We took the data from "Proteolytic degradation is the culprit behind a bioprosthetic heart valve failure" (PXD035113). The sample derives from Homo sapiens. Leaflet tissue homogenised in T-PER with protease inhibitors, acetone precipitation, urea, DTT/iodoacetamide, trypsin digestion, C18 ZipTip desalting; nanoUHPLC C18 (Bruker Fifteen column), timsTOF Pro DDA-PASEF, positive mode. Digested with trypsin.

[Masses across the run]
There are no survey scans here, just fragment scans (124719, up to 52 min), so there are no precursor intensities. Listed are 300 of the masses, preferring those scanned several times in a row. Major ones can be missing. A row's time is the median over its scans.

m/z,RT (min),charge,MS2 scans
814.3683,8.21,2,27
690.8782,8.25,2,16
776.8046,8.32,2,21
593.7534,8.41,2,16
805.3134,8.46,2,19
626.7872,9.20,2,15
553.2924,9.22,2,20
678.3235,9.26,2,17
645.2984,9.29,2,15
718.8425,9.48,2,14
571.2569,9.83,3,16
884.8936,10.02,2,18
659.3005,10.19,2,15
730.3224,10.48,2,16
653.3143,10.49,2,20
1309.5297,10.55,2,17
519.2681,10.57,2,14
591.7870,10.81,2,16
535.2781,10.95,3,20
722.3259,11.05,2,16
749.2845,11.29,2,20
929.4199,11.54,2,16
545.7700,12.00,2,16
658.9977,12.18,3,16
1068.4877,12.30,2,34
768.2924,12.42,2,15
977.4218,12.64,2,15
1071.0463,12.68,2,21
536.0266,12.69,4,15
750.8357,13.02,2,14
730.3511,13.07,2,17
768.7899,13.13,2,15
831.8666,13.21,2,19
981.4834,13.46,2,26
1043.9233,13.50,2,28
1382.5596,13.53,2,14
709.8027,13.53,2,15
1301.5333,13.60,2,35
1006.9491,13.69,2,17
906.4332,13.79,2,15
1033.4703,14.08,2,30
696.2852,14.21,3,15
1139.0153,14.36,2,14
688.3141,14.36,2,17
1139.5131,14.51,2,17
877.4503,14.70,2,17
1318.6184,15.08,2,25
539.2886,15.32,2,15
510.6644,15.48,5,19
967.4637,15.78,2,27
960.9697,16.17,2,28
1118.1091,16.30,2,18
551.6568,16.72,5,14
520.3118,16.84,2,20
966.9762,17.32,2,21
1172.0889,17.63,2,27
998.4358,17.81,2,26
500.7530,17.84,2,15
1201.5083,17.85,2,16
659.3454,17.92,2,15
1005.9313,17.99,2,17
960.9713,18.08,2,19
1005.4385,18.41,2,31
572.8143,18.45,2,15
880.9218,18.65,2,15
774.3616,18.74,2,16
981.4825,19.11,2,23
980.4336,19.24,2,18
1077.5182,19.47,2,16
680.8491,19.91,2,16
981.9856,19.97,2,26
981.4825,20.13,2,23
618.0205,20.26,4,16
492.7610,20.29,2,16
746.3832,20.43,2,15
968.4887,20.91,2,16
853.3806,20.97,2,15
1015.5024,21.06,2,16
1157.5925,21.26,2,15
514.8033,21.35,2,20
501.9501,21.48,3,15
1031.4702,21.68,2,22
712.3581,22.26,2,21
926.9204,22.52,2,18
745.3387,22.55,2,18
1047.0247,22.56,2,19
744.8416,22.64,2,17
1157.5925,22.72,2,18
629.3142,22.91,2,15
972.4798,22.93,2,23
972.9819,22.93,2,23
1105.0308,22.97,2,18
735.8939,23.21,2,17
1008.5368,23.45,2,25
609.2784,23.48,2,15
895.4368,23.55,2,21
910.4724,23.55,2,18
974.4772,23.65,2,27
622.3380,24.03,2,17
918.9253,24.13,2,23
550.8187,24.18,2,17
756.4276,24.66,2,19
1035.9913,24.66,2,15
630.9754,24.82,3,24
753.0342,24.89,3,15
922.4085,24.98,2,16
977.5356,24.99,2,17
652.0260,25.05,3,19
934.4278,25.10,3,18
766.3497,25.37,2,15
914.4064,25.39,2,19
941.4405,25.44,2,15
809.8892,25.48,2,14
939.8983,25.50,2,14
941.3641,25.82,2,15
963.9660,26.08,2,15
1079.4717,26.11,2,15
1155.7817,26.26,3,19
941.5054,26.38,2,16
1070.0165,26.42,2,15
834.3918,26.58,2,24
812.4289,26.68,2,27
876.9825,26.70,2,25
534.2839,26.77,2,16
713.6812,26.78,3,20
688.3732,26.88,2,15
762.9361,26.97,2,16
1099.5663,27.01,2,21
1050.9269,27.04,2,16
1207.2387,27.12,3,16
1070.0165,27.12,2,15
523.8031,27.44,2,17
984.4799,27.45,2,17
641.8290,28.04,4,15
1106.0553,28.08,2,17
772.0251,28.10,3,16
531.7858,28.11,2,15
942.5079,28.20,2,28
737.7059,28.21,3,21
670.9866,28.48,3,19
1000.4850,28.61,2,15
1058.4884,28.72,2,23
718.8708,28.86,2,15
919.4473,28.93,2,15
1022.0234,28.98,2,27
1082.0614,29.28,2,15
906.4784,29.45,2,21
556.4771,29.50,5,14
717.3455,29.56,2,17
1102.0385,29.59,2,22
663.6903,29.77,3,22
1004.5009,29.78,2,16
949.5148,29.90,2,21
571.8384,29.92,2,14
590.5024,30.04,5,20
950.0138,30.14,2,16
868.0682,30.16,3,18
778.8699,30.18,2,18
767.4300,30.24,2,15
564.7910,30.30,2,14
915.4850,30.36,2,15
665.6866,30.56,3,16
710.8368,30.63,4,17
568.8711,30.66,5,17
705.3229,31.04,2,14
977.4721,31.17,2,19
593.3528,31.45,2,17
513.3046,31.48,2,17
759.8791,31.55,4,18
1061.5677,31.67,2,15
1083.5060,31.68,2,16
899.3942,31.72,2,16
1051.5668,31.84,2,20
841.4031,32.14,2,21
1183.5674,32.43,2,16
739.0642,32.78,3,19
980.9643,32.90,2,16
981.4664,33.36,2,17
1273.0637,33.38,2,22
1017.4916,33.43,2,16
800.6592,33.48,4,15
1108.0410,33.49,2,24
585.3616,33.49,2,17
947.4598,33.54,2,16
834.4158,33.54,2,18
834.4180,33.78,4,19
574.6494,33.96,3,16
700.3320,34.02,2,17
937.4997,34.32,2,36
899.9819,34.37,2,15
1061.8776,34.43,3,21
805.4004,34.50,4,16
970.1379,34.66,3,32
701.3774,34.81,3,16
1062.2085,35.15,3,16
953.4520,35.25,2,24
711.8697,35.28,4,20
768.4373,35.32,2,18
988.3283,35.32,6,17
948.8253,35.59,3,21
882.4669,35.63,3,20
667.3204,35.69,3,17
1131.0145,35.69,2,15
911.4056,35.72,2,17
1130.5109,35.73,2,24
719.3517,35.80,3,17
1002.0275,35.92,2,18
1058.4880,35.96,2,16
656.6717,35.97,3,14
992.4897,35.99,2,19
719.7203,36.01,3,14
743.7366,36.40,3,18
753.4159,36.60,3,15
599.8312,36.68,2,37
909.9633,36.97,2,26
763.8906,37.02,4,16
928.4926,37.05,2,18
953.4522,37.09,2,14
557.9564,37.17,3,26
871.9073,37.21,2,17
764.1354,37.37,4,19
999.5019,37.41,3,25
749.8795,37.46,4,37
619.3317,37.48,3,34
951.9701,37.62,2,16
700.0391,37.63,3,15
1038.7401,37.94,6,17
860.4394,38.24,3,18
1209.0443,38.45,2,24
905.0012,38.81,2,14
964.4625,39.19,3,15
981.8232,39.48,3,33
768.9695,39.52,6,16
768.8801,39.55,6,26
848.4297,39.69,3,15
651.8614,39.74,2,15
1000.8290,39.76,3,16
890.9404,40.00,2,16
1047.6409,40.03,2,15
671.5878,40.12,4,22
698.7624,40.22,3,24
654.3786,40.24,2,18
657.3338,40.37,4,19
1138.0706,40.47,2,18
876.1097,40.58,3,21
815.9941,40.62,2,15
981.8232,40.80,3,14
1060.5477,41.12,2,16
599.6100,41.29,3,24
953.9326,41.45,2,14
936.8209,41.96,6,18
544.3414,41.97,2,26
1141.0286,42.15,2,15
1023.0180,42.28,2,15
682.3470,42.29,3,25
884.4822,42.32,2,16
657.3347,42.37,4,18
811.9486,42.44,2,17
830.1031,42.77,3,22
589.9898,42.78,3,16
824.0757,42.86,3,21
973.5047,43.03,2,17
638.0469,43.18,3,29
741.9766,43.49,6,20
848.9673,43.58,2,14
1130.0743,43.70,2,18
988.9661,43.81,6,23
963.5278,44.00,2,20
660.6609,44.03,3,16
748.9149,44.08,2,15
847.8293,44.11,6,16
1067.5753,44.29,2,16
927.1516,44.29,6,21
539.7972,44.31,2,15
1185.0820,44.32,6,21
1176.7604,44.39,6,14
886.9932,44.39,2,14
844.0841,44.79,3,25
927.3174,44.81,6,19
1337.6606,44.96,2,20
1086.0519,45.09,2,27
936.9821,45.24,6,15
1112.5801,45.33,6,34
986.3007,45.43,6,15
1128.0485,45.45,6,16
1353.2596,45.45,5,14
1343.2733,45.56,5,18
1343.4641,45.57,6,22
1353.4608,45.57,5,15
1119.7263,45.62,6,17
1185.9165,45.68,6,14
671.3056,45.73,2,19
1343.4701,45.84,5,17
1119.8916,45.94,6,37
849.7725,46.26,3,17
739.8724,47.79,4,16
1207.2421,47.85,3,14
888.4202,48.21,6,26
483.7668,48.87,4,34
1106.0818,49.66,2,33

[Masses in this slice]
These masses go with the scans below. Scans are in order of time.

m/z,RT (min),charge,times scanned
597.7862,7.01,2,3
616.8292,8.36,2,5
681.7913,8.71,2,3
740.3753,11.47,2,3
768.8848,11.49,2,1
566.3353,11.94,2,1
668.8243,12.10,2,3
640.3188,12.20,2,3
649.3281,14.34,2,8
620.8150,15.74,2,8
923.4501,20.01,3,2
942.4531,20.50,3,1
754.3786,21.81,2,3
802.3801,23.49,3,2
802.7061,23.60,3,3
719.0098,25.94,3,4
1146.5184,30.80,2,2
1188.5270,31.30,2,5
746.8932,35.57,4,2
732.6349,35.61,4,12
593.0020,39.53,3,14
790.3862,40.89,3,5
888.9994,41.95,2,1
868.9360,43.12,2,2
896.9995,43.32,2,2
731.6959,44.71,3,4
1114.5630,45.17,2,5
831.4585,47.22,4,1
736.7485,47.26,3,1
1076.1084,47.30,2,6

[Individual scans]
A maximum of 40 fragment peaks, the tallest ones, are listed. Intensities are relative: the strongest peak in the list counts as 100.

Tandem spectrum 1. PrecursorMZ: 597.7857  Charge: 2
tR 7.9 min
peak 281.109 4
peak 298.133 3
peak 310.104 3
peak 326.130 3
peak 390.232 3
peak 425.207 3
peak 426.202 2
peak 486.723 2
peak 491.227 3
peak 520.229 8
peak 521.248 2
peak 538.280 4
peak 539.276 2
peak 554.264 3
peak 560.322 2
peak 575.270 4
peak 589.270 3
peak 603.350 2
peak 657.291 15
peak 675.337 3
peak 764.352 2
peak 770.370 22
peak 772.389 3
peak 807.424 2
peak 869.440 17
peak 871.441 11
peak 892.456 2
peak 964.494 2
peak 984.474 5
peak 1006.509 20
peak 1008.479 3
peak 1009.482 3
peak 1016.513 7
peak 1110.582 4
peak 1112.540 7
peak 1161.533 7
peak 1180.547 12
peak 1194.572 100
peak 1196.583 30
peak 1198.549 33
Ion assignments:
* 298.133 = a2
* 326.130 = b2
* 520.229 = y4
* 538.280 = b4
* 589.270 = p-NH3++
* 657.291 = y5
* 675.337 = b5
* 770.370 = y6
* 869.440 = y7
* 1006.509 = y8
Peptide: (cam)-MHVLHC(cam)QGR
Reliability: low, 50%
Other candidates: M(cam)HVLHC(cam)QGR (very low, 35%)

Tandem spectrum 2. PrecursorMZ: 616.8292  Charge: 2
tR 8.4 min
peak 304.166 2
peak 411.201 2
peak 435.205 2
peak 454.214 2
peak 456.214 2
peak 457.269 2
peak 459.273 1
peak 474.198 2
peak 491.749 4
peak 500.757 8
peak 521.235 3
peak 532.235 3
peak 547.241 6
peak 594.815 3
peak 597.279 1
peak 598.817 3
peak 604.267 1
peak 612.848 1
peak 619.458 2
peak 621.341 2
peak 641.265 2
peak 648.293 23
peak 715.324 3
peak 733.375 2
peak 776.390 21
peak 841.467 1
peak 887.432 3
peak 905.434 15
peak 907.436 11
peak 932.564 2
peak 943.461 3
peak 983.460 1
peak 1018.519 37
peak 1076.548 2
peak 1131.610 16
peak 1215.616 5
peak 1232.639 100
Ion assignments:
* 304.166 = y2
* 457.269 = b4
* 500.757 = y8-H2O++
* 547.241 = y4
* 648.293 = y5
* 776.390 = y6
* 887.432 = y7-H2O
* 905.434 = y7
* 1018.519 = y8
* 1131.610 = y9
Peptide: TLIEKTNEER
Reliability: high, 99%

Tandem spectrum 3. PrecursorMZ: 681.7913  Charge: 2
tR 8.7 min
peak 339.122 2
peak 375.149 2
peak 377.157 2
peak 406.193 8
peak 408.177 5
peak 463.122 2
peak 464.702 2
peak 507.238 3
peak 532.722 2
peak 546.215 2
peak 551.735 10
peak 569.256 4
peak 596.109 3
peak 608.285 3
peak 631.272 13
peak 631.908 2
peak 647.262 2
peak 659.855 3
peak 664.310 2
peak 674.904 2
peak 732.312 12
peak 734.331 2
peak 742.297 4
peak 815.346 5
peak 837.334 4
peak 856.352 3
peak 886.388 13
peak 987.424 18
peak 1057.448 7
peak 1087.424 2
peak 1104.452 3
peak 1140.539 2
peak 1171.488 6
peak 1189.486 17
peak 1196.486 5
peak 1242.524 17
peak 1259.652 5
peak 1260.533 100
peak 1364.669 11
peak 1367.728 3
Ion assignments:
* 406.193 = y3
* 408.177 = y6-H2O++
* 569.256 = y4
* 631.272 = b6
* 732.312 = y5
* 815.346 = y6-H2O
* 886.388 = y7-H2O
Peptide: (cam)-AQDSATYYC(cam)AR
Reliability: low, 40%

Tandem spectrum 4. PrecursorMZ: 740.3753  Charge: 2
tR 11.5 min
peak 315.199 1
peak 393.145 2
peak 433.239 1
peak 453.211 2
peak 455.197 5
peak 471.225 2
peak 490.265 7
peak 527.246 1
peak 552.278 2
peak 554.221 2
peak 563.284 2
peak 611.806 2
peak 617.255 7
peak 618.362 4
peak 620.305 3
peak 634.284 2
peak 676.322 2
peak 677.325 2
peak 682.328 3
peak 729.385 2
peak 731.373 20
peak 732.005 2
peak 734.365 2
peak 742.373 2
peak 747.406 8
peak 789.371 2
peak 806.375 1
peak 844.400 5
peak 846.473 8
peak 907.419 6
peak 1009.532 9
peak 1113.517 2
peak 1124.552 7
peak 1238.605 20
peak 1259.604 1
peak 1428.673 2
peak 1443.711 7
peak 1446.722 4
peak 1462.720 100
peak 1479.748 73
Ion assignments:
* 393.145 = int NDY
* 433.239 = y4
* 453.211 = b4-H2O
* 471.225 = b4
* 490.265 = y5
* 617.255 = b5-NH3
* 618.362 = y6
* 634.284 = b5
* 729.385 = y7-H2O
* 731.373 = p-H2O++
* 747.406 = y7
* 844.400 = b7-H2O
* 846.473 = y8
* 1009.532 = y9
* 1124.552 = y10
* 1238.605 = y11
* 1259.604 = b11-NH3
* 1479.748 = p
Peptide: QINDYVEKGTQGK
Reliability: high, 99%

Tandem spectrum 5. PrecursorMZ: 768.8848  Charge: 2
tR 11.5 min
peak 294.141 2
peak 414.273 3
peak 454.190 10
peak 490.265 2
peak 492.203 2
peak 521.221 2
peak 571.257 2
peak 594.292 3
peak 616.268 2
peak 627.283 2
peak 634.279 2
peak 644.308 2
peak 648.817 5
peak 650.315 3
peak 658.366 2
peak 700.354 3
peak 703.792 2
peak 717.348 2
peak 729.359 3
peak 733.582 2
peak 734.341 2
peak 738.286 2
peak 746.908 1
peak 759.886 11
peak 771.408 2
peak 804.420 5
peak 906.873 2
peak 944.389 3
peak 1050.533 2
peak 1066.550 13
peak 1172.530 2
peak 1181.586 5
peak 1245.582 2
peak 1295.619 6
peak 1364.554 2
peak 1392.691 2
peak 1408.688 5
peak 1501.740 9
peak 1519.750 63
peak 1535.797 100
Ion assignments:
* 454.190 = b4-NH3
* 490.265 = y5
* 594.292 = b10-H2O++
* 616.268 = b5-H2O
* 634.279 = b5
* 759.886 = p-H2O++
* 804.420 = y7
* 1066.550 = y9
* 1181.586 = y10
* 1295.619 = y11
* 1408.688 = y12
Peptide: QINDYVEK(cam)GTQGK
Reliability: low, 45%
Other candidates: QINDYVE(cam)KGTQGK (very low, 30%)

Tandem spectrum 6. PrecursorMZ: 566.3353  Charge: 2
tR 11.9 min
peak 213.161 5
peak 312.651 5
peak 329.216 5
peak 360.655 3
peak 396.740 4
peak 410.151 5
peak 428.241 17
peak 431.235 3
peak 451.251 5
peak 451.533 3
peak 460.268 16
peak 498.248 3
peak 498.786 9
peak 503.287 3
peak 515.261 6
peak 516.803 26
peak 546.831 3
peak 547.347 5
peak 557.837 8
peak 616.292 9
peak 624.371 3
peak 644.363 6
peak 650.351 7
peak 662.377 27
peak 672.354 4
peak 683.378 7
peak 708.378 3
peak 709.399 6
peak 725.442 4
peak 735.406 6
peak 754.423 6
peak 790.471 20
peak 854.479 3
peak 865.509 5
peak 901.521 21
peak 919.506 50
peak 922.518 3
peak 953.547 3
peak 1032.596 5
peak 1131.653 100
Ion assignments:
* 213.161 = b2
* 451.251 = y8-H2O++
* 516.803 = y9++
* 547.347 = y5
* 644.363 = y6-H2O
* 662.377 = y6
* 672.354 = b6
* 790.471 = y7
* 919.506 = y8
* 1032.596 = y9
Peptide: VLEKDSVTLK
Reliability: high, 99%

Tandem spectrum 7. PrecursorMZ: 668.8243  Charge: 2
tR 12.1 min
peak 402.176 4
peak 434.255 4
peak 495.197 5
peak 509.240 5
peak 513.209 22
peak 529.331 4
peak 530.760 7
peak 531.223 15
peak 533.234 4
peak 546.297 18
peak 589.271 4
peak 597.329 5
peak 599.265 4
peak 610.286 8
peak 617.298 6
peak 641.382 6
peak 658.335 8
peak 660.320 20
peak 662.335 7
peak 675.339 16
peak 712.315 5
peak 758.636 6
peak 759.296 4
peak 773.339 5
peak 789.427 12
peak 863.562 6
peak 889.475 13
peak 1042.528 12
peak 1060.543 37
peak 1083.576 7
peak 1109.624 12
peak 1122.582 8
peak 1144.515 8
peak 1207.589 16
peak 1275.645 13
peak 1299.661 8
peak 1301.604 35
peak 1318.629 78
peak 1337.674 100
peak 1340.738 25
Ion assignments:
* 531.223 = b5-H2O
* 546.297 = y4
* 660.320 = p-NH3++
* 675.339 = y5
* 773.339 = b7-H2O
* 889.475 = y7
* 1042.528 = y9-H2O
* 1060.543 = y9
* 1144.515 = b10-H2O
* 1207.589 = y10
Peptide: EFGNTLEDK(cam)AR
Reliability: very low, 25%
Other candidates: EFGNTLED(cam)KAR (very low, 15%)

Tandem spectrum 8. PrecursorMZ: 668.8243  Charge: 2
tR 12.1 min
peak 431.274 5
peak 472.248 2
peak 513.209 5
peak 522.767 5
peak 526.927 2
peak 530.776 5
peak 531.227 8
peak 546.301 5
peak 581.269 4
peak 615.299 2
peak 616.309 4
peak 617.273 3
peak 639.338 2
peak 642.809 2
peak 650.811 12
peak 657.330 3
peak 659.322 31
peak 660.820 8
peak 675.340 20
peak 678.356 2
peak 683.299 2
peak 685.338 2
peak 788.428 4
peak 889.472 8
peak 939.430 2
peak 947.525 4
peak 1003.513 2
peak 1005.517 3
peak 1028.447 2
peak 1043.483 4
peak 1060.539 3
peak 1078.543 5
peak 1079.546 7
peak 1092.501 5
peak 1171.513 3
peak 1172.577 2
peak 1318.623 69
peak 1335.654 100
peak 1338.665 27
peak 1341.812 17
Ion assignments:
* 431.274 = y3
* 530.776 = y9++
* 531.227 = b5-H2O
* 546.301 = y4
* 657.330 = y5-H2O
* 675.340 = y5
* 788.428 = y6
* 889.472 = y7
* 1003.513 = y8
* 1060.539 = y9
Peptide: EFGNTLEDK(cam)AR
Reliability: low, 40%

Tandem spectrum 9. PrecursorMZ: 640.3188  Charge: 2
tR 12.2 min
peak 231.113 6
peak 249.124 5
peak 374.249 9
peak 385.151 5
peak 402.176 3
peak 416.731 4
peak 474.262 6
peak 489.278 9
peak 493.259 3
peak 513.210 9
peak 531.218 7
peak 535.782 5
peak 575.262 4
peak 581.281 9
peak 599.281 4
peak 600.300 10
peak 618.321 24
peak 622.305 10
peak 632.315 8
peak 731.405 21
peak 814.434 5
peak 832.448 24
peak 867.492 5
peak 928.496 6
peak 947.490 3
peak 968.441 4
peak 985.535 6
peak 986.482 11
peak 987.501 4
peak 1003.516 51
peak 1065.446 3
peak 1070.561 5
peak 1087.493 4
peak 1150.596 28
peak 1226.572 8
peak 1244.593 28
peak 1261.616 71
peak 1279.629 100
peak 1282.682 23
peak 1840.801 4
Ion assignments:
* 249.124 = a2
* 374.249 = y3
* 416.731 = y7++
* 489.278 = y4
* 493.259 = y9-H2O++
* 531.218 = b5-H2O
* 618.321 = y5
* 731.405 = y6
* 814.434 = y7-H2O
* 832.448 = y7
* 928.496 = y8-H2O
* 986.482 = y9-NH3
* 1003.516 = y9
* 1087.493 = b10-H2O
* 1150.596 = y10
* 1279.629 = p
Peptide: EFGNTLEDKAR
Reliability: high, 99%

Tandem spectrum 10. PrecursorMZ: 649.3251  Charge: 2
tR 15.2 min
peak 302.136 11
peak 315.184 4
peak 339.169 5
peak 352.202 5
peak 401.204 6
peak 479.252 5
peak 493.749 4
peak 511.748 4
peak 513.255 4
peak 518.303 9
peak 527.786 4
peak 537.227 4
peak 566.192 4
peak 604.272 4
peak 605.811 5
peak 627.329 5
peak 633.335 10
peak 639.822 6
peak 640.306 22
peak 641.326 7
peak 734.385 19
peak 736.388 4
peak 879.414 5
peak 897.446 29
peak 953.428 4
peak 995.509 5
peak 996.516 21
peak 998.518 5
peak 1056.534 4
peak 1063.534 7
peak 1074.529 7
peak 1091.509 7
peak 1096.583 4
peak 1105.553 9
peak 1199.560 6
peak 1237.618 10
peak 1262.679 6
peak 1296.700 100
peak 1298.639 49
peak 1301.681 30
Ion assignments:
* 302.136 = b3
* 401.204 = b4
* 518.303 = y3
* 605.811 = y9++
* 633.335 = y4
* 734.385 = y5
* 897.446 = y6
* 996.516 = y7
Peptide: SDVVYTDWK(cam)K
Reliability: medium, 65%

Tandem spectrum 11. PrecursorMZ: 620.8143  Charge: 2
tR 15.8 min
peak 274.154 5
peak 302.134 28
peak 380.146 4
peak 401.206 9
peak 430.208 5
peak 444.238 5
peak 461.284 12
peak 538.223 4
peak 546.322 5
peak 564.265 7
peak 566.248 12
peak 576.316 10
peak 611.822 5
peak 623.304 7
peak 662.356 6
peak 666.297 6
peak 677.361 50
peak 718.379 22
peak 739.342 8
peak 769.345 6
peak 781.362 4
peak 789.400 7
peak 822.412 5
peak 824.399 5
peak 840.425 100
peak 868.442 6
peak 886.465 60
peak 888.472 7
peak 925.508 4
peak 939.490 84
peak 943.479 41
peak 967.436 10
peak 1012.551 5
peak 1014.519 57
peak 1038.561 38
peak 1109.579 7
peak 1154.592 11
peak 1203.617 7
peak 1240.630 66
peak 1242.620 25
Ion assignments:
* 302.134 = b3
* 380.146 = int YTD
* 401.206 = b4
* 430.208 = int DWK
* 461.284 = y3
* 564.265 = b5
* 576.316 = y4
* 677.361 = y5
* 822.412 = y6-H2O
* 840.425 = y6
* 939.490 = y7
* 1038.561 = y8
Peptide: SDVVYTDWKK
Reliability: high, 99%

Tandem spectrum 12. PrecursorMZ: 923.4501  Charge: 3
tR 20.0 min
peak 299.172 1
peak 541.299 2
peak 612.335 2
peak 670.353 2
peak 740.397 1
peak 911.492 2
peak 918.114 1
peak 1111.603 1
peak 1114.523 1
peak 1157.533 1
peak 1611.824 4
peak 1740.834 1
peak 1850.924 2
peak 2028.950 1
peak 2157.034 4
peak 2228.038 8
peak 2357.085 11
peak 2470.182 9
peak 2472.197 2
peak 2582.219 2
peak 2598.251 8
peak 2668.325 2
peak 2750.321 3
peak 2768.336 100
Ion assignments:
* 299.172 = b3
* 541.299 = b5
* 612.335 = b6
* 670.353 = y6
* 740.397 = b7
* 911.492 = y8
* 1111.603 = y10
* 1114.523 = y19++
* 1157.533 = b10
* 1611.824 = y14
* 1740.834 = y15
* 1850.924 = y16-H2O
* 2028.950 = y17
* 2157.034 = y18
* 2228.038 = y19
* 2357.085 = y20
* 2470.182 = y21
* 2598.251 = y22
* 2768.336 = p
Peptide: VAQLEAQC(cam)QEPC(cam)KDTVQIHDITGK
Reliability: fairly high, 90%

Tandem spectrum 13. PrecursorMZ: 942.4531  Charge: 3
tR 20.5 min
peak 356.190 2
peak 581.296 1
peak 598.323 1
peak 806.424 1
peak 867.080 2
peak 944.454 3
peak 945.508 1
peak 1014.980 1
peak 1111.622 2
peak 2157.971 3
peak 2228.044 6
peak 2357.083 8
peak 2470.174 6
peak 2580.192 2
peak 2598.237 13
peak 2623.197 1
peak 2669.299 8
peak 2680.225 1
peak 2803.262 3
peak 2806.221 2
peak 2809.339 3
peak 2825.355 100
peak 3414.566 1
Ion assignments:
* 356.190 = b3
* 581.296 = b5-NH3
* 598.323 = b5
* 806.424 = y14++
* 1014.980 = y17++
* 1111.622 = y10
* 2228.044 = y19
* 2357.083 = y20
* 2470.174 = y21
* 2580.192 = y22-H2O
* 2598.237 = y22
* 2669.299 = y23
* 2825.355 = p
Peptide: (cam)-VAQLEAQC(cam)QEPC(cam)KDTVQIHDITGK
Reliability: very low, 35%

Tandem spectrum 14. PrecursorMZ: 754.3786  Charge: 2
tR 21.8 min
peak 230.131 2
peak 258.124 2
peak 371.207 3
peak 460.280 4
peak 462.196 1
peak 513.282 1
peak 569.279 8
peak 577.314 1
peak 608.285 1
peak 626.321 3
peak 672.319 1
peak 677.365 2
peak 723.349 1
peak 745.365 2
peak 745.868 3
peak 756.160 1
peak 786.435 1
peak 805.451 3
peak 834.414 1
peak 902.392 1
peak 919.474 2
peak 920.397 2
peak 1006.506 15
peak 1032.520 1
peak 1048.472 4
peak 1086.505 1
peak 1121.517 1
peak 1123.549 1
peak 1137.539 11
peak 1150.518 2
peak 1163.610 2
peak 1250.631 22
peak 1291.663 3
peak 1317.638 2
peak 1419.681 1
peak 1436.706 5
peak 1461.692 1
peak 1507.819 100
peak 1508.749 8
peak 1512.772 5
Ion assignments:
* 230.131 = a2
* 258.124 = b2
* 371.207 = b3
* 460.280 = y4
* 569.279 = y10++
* 672.319 = b12-H2O++
* 745.365 = p-H2O++
* 745.868 = p-NH3++
* 786.435 = y7-H2O
* 919.474 = y8
* 1006.506 = y9
* 1048.472 = b9
* 1137.539 = y10
* 1250.631 = y11
* 1419.681 = y12-NH3
* 1436.706 = y12
Peptide: AWLMSDKTDLEAK
Reliability: high, 99%

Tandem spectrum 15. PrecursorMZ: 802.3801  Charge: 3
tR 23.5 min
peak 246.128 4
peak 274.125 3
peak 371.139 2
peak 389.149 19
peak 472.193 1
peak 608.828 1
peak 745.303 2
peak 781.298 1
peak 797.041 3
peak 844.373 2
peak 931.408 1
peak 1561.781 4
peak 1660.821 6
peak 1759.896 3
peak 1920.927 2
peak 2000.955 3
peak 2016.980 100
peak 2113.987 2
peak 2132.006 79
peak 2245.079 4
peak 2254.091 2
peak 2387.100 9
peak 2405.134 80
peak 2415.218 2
Ion assignments:
* 246.128 = a2
* 274.125 = b2
* 371.139 = b3-H2O
* 389.149 = b3
* 608.828 = y10++
* 745.303 = b6
* 844.373 = b7
* 931.408 = b8
* 1561.781 = y13
* 1660.821 = y14
* 1759.896 = y15
* 2016.980 = y17
* 2113.987 = y18-H2O
* 2132.006 = y18
* 2245.079 = y19
* 2405.134 = p
Peptide: C(cam)LDPC(cam)VVSEENMNKNNIQLK
Reliability: fairly high, 90%

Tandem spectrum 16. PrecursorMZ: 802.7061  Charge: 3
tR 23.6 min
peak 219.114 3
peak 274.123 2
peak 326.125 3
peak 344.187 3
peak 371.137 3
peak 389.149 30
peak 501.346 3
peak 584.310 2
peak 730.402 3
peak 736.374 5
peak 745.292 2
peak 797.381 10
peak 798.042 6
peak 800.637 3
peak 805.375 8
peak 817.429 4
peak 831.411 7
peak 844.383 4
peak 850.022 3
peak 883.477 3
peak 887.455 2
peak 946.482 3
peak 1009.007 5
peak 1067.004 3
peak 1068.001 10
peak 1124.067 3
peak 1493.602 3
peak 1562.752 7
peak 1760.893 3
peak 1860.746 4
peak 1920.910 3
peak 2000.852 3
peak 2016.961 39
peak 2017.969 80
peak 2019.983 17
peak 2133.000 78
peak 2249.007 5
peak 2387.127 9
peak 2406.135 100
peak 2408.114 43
Ion assignments:
* 274.123 = b2
* 371.137 = b3-H2O
* 389.149 = b3
* 501.346 = y4
* 730.402 = y6
* 745.292 = b6
* 831.411 = y14++
* 844.383 = b7
* 1067.004 = y18++
* 1562.752 = y13
* 1760.893 = y15
* 1920.910 = y16
* 2000.852 = b17-H2O
* 2017.969 = y17
* 2133.000 = y18
Peptide: C(cam)LDPC(cam)VVSEENMNKNN(deam)IQLK
Reliability: low, 40%
Other candidates: C(cam)LDPC(cam)VVSEENMNKN(deam)NIQLK (very low, 35%)

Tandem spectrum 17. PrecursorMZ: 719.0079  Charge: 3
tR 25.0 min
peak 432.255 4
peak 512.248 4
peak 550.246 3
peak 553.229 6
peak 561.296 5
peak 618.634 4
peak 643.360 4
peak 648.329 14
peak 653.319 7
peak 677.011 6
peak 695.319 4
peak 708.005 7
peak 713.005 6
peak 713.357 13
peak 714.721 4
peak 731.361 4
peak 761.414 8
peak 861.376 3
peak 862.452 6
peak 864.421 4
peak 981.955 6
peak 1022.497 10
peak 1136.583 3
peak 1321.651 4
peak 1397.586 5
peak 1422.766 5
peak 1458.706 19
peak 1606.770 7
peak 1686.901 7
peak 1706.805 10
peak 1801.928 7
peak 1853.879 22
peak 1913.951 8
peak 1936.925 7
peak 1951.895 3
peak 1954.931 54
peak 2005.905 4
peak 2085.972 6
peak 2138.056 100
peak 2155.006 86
Ion assignments:
* 432.255 = y3
* 550.246 = b5
* 561.296 = y4
* 618.634 = y15+++
* 648.329 = y5
* 713.005 = p-H2O+++
* 761.414 = y6
* 862.452 = y7
* 981.955 = b17-H2O++
* 1022.497 = y8
* 1321.651 = y11
* 1458.706 = y12
* 1706.805 = y14
* 1853.879 = y15
* 1936.925 = y16-H2O
* 1954.931 = y16
* 2155.006 = p
Peptide: AETFTFHADIC(cam)TLSEKER
Reliability: high, 99%

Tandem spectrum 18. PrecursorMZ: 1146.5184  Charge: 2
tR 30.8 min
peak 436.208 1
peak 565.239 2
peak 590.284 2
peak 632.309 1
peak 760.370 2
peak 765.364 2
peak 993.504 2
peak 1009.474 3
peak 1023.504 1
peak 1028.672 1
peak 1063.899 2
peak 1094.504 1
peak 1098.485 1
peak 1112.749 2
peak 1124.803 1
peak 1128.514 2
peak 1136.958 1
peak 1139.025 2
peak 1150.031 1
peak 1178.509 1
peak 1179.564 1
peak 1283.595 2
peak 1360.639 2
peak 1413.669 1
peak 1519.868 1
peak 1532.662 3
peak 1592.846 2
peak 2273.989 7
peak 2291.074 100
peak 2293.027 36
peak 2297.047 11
Ion assignments:
* 565.239 = y4
* 760.370 = b7
* 765.364 = y6
* 1009.474 = y8
* 1178.509 = b11-H2O
* 1360.639 = y11
* 1532.662 = y13
Peptide: C(cam)LTQSGIN(deam)GTYSPFSLETC(cam)R
Reliability: fairly high, 85%

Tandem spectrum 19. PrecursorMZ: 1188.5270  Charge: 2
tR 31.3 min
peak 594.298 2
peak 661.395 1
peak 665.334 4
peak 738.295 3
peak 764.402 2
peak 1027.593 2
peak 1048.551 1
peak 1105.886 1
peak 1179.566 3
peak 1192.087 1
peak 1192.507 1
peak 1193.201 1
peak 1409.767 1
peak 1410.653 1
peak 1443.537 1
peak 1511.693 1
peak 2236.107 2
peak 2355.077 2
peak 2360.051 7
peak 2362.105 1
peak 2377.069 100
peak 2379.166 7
Ion assignments:
* 594.298 = y5
* 665.334 = y6
* 738.295 = b6
* 764.402 = y7
* 1048.551 = y10
Peptide: AGMEWYQTC(cam)SNNGLVAGFQSR
Reliability: fairly high, 90%

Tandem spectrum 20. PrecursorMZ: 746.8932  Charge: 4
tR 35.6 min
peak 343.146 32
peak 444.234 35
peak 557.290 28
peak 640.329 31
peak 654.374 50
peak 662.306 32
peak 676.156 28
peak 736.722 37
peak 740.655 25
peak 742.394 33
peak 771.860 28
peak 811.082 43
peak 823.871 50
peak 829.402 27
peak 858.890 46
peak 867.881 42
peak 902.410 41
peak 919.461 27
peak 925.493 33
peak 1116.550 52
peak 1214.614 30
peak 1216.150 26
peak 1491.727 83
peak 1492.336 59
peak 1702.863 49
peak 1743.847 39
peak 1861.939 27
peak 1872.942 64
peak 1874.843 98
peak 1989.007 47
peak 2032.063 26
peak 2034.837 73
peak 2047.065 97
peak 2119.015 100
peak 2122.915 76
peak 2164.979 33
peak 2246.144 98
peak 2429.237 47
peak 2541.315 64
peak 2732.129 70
Ion assignments: none made
Peptide: unassigned

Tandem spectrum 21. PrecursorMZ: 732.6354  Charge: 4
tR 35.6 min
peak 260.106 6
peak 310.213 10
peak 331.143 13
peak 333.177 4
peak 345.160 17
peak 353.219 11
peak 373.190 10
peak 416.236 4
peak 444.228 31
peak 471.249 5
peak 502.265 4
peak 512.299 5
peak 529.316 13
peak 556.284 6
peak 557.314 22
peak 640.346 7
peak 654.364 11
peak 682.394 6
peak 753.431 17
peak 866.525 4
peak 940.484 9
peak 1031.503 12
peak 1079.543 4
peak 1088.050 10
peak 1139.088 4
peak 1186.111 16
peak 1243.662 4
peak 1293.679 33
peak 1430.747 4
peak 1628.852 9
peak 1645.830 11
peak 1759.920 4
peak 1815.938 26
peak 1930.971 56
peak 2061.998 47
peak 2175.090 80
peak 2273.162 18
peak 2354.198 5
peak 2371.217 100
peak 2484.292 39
Ion assignments:
* 260.106 = int C(cam)V
* 310.213 = int VLP
* 331.143 = int AC(cam)V
* 333.177 = y3
* 345.160 = b3
* 373.190 = int C(cam)VL
* 416.236 = a4
* 444.228 = b4
* 529.316 = a5
* 556.284 = int PVLMD
* 557.314 = b5
* 654.364 = b6
* 753.431 = b7
* 866.525 = b8
* 940.484 = y8
* 1031.503 = y18++
* 1079.543 = y19-NH3++
* 1088.050 = y19++
* 1186.111 = y21++
* 1293.679 = y11
* 1430.747 = y12
* 1645.830 = y14
* 1815.938 = y16
* 1930.971 = y17
* 2061.998 = y18
* 2175.090 = y19
* 2354.198 = y21-NH3
* 2371.217 = y21
* 2484.292 = y22
Peptide: IAC(cam)VLPVLMDGIQSHPQKPFYTVGEK
Reliability: high, 99%

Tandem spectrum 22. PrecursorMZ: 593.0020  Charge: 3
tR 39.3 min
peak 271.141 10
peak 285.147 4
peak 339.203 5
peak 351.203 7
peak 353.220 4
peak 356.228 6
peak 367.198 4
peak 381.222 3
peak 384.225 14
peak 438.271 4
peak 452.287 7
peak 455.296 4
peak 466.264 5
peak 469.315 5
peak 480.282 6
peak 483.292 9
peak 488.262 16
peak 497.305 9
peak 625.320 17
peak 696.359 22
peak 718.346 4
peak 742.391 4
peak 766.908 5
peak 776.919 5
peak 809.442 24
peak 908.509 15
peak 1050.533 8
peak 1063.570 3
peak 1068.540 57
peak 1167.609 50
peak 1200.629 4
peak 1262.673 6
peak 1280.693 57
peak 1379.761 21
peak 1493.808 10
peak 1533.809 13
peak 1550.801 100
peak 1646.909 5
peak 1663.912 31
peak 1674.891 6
Ion assignments:
* 271.141 = int GNV
* 351.203 = y3
* 384.225 = int LGNV
* 469.315 = a5
* 480.282 = b5-NH3
* 488.262 = y4
* 497.305 = b5
* 625.320 = y5
* 696.359 = y6
* 809.442 = y7
* 908.509 = y8
* 1068.540 = y9
* 1167.609 = y10
* 1280.693 = y11
* 1379.761 = y12
* 1493.808 = y13
* 1533.809 = y14-NH3
* 1663.912 = y15
Peptide: LLGNVLVC(cam)VLAHHFGK
Reliability: high, 99%

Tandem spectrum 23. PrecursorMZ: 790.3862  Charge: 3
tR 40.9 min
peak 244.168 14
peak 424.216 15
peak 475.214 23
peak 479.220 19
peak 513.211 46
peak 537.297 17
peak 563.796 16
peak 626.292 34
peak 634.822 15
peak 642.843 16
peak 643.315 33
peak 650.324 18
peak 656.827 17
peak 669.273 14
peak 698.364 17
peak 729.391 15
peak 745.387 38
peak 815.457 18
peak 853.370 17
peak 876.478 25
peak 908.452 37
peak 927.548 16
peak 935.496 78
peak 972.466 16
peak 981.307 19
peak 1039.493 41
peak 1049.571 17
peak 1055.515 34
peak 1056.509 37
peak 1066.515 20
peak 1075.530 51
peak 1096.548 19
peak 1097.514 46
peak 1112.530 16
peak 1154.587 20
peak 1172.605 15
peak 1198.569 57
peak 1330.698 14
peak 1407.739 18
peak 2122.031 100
Ion assignments:
* 244.168 = y2
* 656.827 = b12-H2O++
* 745.387 = y6
* 908.452 = y7
* 972.466 = b8
* 1039.493 = y8
* 1055.515 = b9-H2O
* 1056.509 = b9-H2O iso1
* 1154.587 = b10-H2O
* 1172.605 = b10
Peptide: TFMVIHGWTVTGMYESWVPK
Reliability: fairly high, 90%

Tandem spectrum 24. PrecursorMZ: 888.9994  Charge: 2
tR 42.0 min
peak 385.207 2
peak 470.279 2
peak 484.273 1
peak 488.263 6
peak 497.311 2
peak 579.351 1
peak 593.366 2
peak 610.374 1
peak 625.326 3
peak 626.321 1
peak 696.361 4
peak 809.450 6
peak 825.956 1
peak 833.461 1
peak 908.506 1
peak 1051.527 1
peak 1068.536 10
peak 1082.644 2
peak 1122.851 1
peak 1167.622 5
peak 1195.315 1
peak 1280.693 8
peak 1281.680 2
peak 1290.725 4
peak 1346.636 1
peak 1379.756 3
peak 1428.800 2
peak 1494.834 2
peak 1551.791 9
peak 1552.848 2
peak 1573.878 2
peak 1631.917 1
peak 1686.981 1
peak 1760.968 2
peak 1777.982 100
Same neutral mass as scan 22, in a different charge state, but 3 min later. The peaks in common include scan 22's y5, y6, y7, y8, y9, y10, y11 and y12.
Ion assignments:
* 488.263 = y4
* 497.311 = b5
* 593.366 = b6-NH3
* 625.326 = y5
* 696.361 = y6
* 809.450 = y7
* 908.506 = y8
* 1051.527 = y9-NH3
* 1068.536 = y9
* 1167.622 = y10
* 1280.693 = y11
* 1379.756 = y12
* 1573.878 = b14
Peptide: LLGNVLVC(cam)VLAHHFGK
Reliability: high, 99%

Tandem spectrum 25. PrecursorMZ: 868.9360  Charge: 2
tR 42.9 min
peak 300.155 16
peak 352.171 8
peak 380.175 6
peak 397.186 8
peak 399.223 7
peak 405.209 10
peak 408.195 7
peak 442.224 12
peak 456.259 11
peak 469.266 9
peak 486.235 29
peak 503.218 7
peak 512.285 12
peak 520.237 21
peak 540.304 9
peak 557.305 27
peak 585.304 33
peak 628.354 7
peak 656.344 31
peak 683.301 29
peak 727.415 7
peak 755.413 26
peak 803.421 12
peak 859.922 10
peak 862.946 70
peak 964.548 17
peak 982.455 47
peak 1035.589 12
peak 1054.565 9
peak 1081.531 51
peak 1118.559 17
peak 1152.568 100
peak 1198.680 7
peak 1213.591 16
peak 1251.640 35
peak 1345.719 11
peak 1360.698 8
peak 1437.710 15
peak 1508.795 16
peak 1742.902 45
Ion assignments:
* 300.155 = b3
* 405.209 = y4
* 456.259 = int WVAV
* 486.235 = b4
* 520.237 = y5
* 557.305 = a5
* 585.304 = b5
* 656.344 = b6
* 683.301 = y6
* 727.415 = a7
* 755.413 = b7
* 859.922 = p-H2O++
* 982.455 = y8
* 1054.565 = b9
* 1081.531 = y9
* 1152.568 = y10
* 1251.640 = y11
* 1437.710 = y12
Peptide: GLEWVAVIWYDGSNK
Reliability: high, 99%

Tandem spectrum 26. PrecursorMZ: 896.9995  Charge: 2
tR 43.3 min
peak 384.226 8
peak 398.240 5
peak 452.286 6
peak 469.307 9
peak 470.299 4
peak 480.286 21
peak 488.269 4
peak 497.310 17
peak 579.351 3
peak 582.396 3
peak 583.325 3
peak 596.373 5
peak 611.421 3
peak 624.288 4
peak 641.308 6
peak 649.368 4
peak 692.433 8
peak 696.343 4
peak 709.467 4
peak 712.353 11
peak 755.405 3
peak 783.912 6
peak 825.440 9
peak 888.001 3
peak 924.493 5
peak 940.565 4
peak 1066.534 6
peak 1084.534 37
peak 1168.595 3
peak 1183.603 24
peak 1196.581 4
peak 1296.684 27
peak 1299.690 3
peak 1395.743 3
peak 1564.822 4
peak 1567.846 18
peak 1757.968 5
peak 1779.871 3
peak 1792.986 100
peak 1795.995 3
Against scan 24, this peptide measures about 16.00 Da heavier. Recurring here: scan 24's b5 and y4. Shifted by that mass: scan 24's y6 to 712.353, y7 to 825.440, y8 to 924.493, y9 to 1084.534, y10 to 1183.603.
Ion assignments:
* 384.226 = int LGNV
* 398.240 = b4
* 480.286 = b5-NH3
* 488.269 = y4
* 497.310 = b5
* 624.288 = y5-NH3
* 641.308 = y5
* 692.433 = b7-NH3
* 709.467 = b7
* 712.353 = y6
* 755.405 = y13++
* 783.912 = y14++
* 825.440 = y7
* 888.001 = p-H2O++
* 924.493 = y8
* 1084.534 = y9
* 1183.603 = y10
* 1296.684 = y11
* 1395.743 = y12
* 1792.986 = p
Peptide: LLGNVLVC(cam)VLAH(ox)HFGK
Reliability: medium, 65%
Other candidates: LLGNVLVC(cam)VLAHH(ox)FGK (very low, 10%)

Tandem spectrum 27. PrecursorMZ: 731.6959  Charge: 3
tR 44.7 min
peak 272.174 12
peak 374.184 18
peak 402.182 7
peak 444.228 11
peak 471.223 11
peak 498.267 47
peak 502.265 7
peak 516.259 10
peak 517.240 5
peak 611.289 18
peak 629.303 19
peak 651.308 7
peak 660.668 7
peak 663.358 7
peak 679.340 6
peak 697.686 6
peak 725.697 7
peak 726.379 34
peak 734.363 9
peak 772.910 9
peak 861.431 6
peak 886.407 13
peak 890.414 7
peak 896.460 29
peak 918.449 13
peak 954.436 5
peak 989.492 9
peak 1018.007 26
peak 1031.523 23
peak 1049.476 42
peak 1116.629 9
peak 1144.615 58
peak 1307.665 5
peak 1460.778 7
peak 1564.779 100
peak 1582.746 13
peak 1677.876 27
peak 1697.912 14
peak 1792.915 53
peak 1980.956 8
Ion assignments: none made
Peptide: no confident match

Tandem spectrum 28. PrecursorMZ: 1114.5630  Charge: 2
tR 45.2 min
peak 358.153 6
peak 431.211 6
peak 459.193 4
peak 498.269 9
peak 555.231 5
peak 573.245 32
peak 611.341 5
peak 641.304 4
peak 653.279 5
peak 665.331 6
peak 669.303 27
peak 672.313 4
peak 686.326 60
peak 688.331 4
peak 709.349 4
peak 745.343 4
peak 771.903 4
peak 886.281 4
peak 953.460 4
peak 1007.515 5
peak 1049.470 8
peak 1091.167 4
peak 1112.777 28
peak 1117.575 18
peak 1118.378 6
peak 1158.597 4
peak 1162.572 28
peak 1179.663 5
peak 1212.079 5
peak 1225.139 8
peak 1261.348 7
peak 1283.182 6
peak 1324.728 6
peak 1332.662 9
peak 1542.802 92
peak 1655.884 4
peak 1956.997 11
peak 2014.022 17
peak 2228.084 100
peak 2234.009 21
Ion assignments:
* 358.153 = int GWN
* 459.193 = b4
* 498.269 = y4
* 555.231 = b5-H2O
* 573.245 = b5
* 611.341 = y5
* 669.303 = b6-NH3
* 686.326 = b6
* 709.349 = y6-NH3
* 771.903 = y13++
* 1049.470 = y8
* 1162.572 = y9
* 1179.663 = b11
* 1324.728 = b12-H2O
* 1332.662 = y11
* 1542.802 = y13
* 1655.884 = y14
Peptide: (cam)-SAGWNIPIGLLYC(cam)DLPEPR
Reliability: very low, 35%

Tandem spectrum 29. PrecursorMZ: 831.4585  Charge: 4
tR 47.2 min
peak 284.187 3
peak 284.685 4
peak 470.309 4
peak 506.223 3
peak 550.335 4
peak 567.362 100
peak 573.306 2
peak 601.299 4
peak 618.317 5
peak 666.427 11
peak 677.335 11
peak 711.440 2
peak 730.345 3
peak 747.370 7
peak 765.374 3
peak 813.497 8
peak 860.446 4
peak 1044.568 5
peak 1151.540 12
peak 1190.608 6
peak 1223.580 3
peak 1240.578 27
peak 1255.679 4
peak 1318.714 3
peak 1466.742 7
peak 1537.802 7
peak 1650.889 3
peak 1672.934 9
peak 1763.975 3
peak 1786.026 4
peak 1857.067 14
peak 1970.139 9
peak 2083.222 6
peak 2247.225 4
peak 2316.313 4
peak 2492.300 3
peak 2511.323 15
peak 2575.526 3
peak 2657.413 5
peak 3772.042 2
Ion assignments:
* 284.187 = y5++
* 470.309 = y4
* 506.223 = int YNVE
* 550.335 = y5-NH3
* 567.362 = y5
* 601.299 = b5-NH3
* 618.317 = b5
* 666.427 = y6
* 730.345 = b6-NH3
* 747.370 = b6
* 813.497 = y7
* 1151.540 = b10-H2O
* 1190.608 = y10
* 1223.580 = b11-NH3
* 1240.578 = b11
* 1255.679 = b22++
* 1318.714 = y11
* 1466.742 = b13
* 1537.802 = b14
* 1650.889 = b15
* 1672.934 = y14
* 1763.975 = b16
* 1786.026 = y15
* 1857.067 = y16
* 1970.139 = y17
* 2083.222 = y18
* 2492.300 = b22-H2O
* 2657.413 = b23
Peptide: QLYNVEATSYALLALLQLKDFDFVPPVVR
Reliability: high, 99%

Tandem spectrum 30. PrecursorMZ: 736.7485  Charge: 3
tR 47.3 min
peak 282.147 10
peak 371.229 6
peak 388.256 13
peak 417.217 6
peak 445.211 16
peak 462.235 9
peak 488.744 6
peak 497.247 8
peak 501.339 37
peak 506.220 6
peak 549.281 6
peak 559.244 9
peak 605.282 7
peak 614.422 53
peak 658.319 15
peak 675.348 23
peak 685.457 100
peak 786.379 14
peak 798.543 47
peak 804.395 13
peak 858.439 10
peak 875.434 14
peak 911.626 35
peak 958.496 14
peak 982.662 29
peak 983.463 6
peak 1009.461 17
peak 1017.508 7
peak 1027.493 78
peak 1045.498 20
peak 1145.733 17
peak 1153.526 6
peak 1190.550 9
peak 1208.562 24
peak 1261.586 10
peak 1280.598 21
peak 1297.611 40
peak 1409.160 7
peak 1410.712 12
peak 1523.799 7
Ion assignments:
* 282.147 = b2-NH3
* 371.229 = y3-NH3
* 388.256 = y3
* 445.211 = b3-NH3
* 462.235 = b3
* 501.339 = y4
* 559.244 = b4-NH3
* 614.422 = y5
* 658.319 = b5-NH3
* 675.348 = b5
* 685.457 = y6
* 786.379 = b6-H2O
* 798.543 = y7
* 804.395 = b6
* 875.434 = b7
* 911.626 = y8
* 982.662 = y9
* 1045.498 = b9-H2O
* 1145.733 = y10
* 1208.562 = b10-H2O
* 1280.598 = b11-NH3
* 1297.611 = b11
* 1410.712 = b12
* 1523.799 = b13
Peptide: (cam)-QLYNVEATSYALLALLQLK
Reliability: low, 55%

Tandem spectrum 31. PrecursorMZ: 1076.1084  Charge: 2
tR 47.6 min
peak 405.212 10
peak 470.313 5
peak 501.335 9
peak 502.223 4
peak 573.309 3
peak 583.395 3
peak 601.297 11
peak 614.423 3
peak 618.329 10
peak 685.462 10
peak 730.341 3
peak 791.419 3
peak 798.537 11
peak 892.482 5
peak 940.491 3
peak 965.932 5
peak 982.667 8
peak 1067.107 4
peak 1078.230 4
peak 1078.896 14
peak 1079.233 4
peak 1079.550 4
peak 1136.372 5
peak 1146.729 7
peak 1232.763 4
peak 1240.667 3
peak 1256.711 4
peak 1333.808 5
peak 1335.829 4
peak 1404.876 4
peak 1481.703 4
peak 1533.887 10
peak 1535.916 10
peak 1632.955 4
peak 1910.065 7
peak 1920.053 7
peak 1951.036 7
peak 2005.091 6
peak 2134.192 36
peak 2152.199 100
Against scan 29, this peptide measures about 1171.60 Da lighter. Shared peaks include scan 29's b5. Shifted by that mass: scan 29's y14 to 501.335 (y4 here), y15 to 614.423 (y5 here), y16 to 685.462 (y6 here), y17 to 798.537 (y7 here).
Ion assignments:
* 405.212 = b3
* 501.335 = y4
* 502.223 = b4-NH3
* 601.297 = b5-NH3
* 614.423 = y5
* 618.329 = b5
* 685.462 = y6
* 730.341 = b6-NH3
* 798.537 = y7
* 982.667 = y9
* 1067.107 = p-H2O++
* 1232.763 = y11
* 1333.808 = y12
* 1533.887 = y14
* 1632.955 = y15
* 1910.065 = y17
* 2005.091 = b18
Peptide: QLYNVEATSYALLALLQLK
Reliability: high, 99%

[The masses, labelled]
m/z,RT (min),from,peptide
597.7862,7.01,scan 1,(cam)-MHVLHC(cam)QGR (site uncertain)
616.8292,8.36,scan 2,TLIEKTNEER
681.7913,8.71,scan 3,(cam)-AQDSATYYC(cam)AR (only a guess)
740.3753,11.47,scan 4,QINDYVEKGTQGK
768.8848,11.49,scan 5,QINDYVEK(cam)GTQGK (only a guess)
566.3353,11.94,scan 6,VLEKDSVTLK
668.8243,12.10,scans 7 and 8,EFGNTLEDK(cam)AR (only a guess)
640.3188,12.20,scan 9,EFGNTLEDKAR
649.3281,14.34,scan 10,SDVVYTDWK(cam)K (uncertain)
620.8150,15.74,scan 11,SDVVYTDWKK
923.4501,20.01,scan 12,VAQLEAQC(cam)QEPC(cam)KDTVQIHDITGK
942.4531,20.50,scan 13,(cam)-VAQLEAQC(cam)QEPC(cam)KDTVQIHDITGK (only a guess)
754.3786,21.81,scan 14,AWLMSDKTDLEAK
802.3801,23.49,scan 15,C(cam)LDPC(cam)VVSEENMNKNNIQLK
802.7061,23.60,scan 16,C(cam)LDPC(cam)VVSEENMNKNN(deam)IQLK (only a guess)
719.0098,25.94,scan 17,AETFTFHADIC(cam)TLSEKER
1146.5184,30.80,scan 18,C(cam)LTQSGIN(deam)GTYSPFSLETC(cam)R
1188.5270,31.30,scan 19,AGMEWYQTC(cam)SNNGLVAGFQSR
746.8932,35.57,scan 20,unknown
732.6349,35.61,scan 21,IAC(cam)VLPVLMDGIQSHPQKPFYTVGEK
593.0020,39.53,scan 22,LLGNVLVC(cam)VLAHHFGK
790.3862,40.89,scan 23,TFMVIHGWTVTGMYESWVPK
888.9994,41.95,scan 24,LLGNVLVC(cam)VLAHHFGK
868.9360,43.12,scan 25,GLEWVAVIWYDGSNK
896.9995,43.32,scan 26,LLGNVLVC(cam)VLAH(ox)HFGK (uncertain)
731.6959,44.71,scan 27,unknown
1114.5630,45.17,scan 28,(cam)-SAGWNIPIGLLYC(cam)DLPEPR (only a guess)
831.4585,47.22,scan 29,QLYNVEATSYALLALLQLKDFDFVPPVVR
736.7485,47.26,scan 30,(cam)-QLYNVEATSYALLALLQLK (uncertain)
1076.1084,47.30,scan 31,QLYNVEATSYALLALLQLK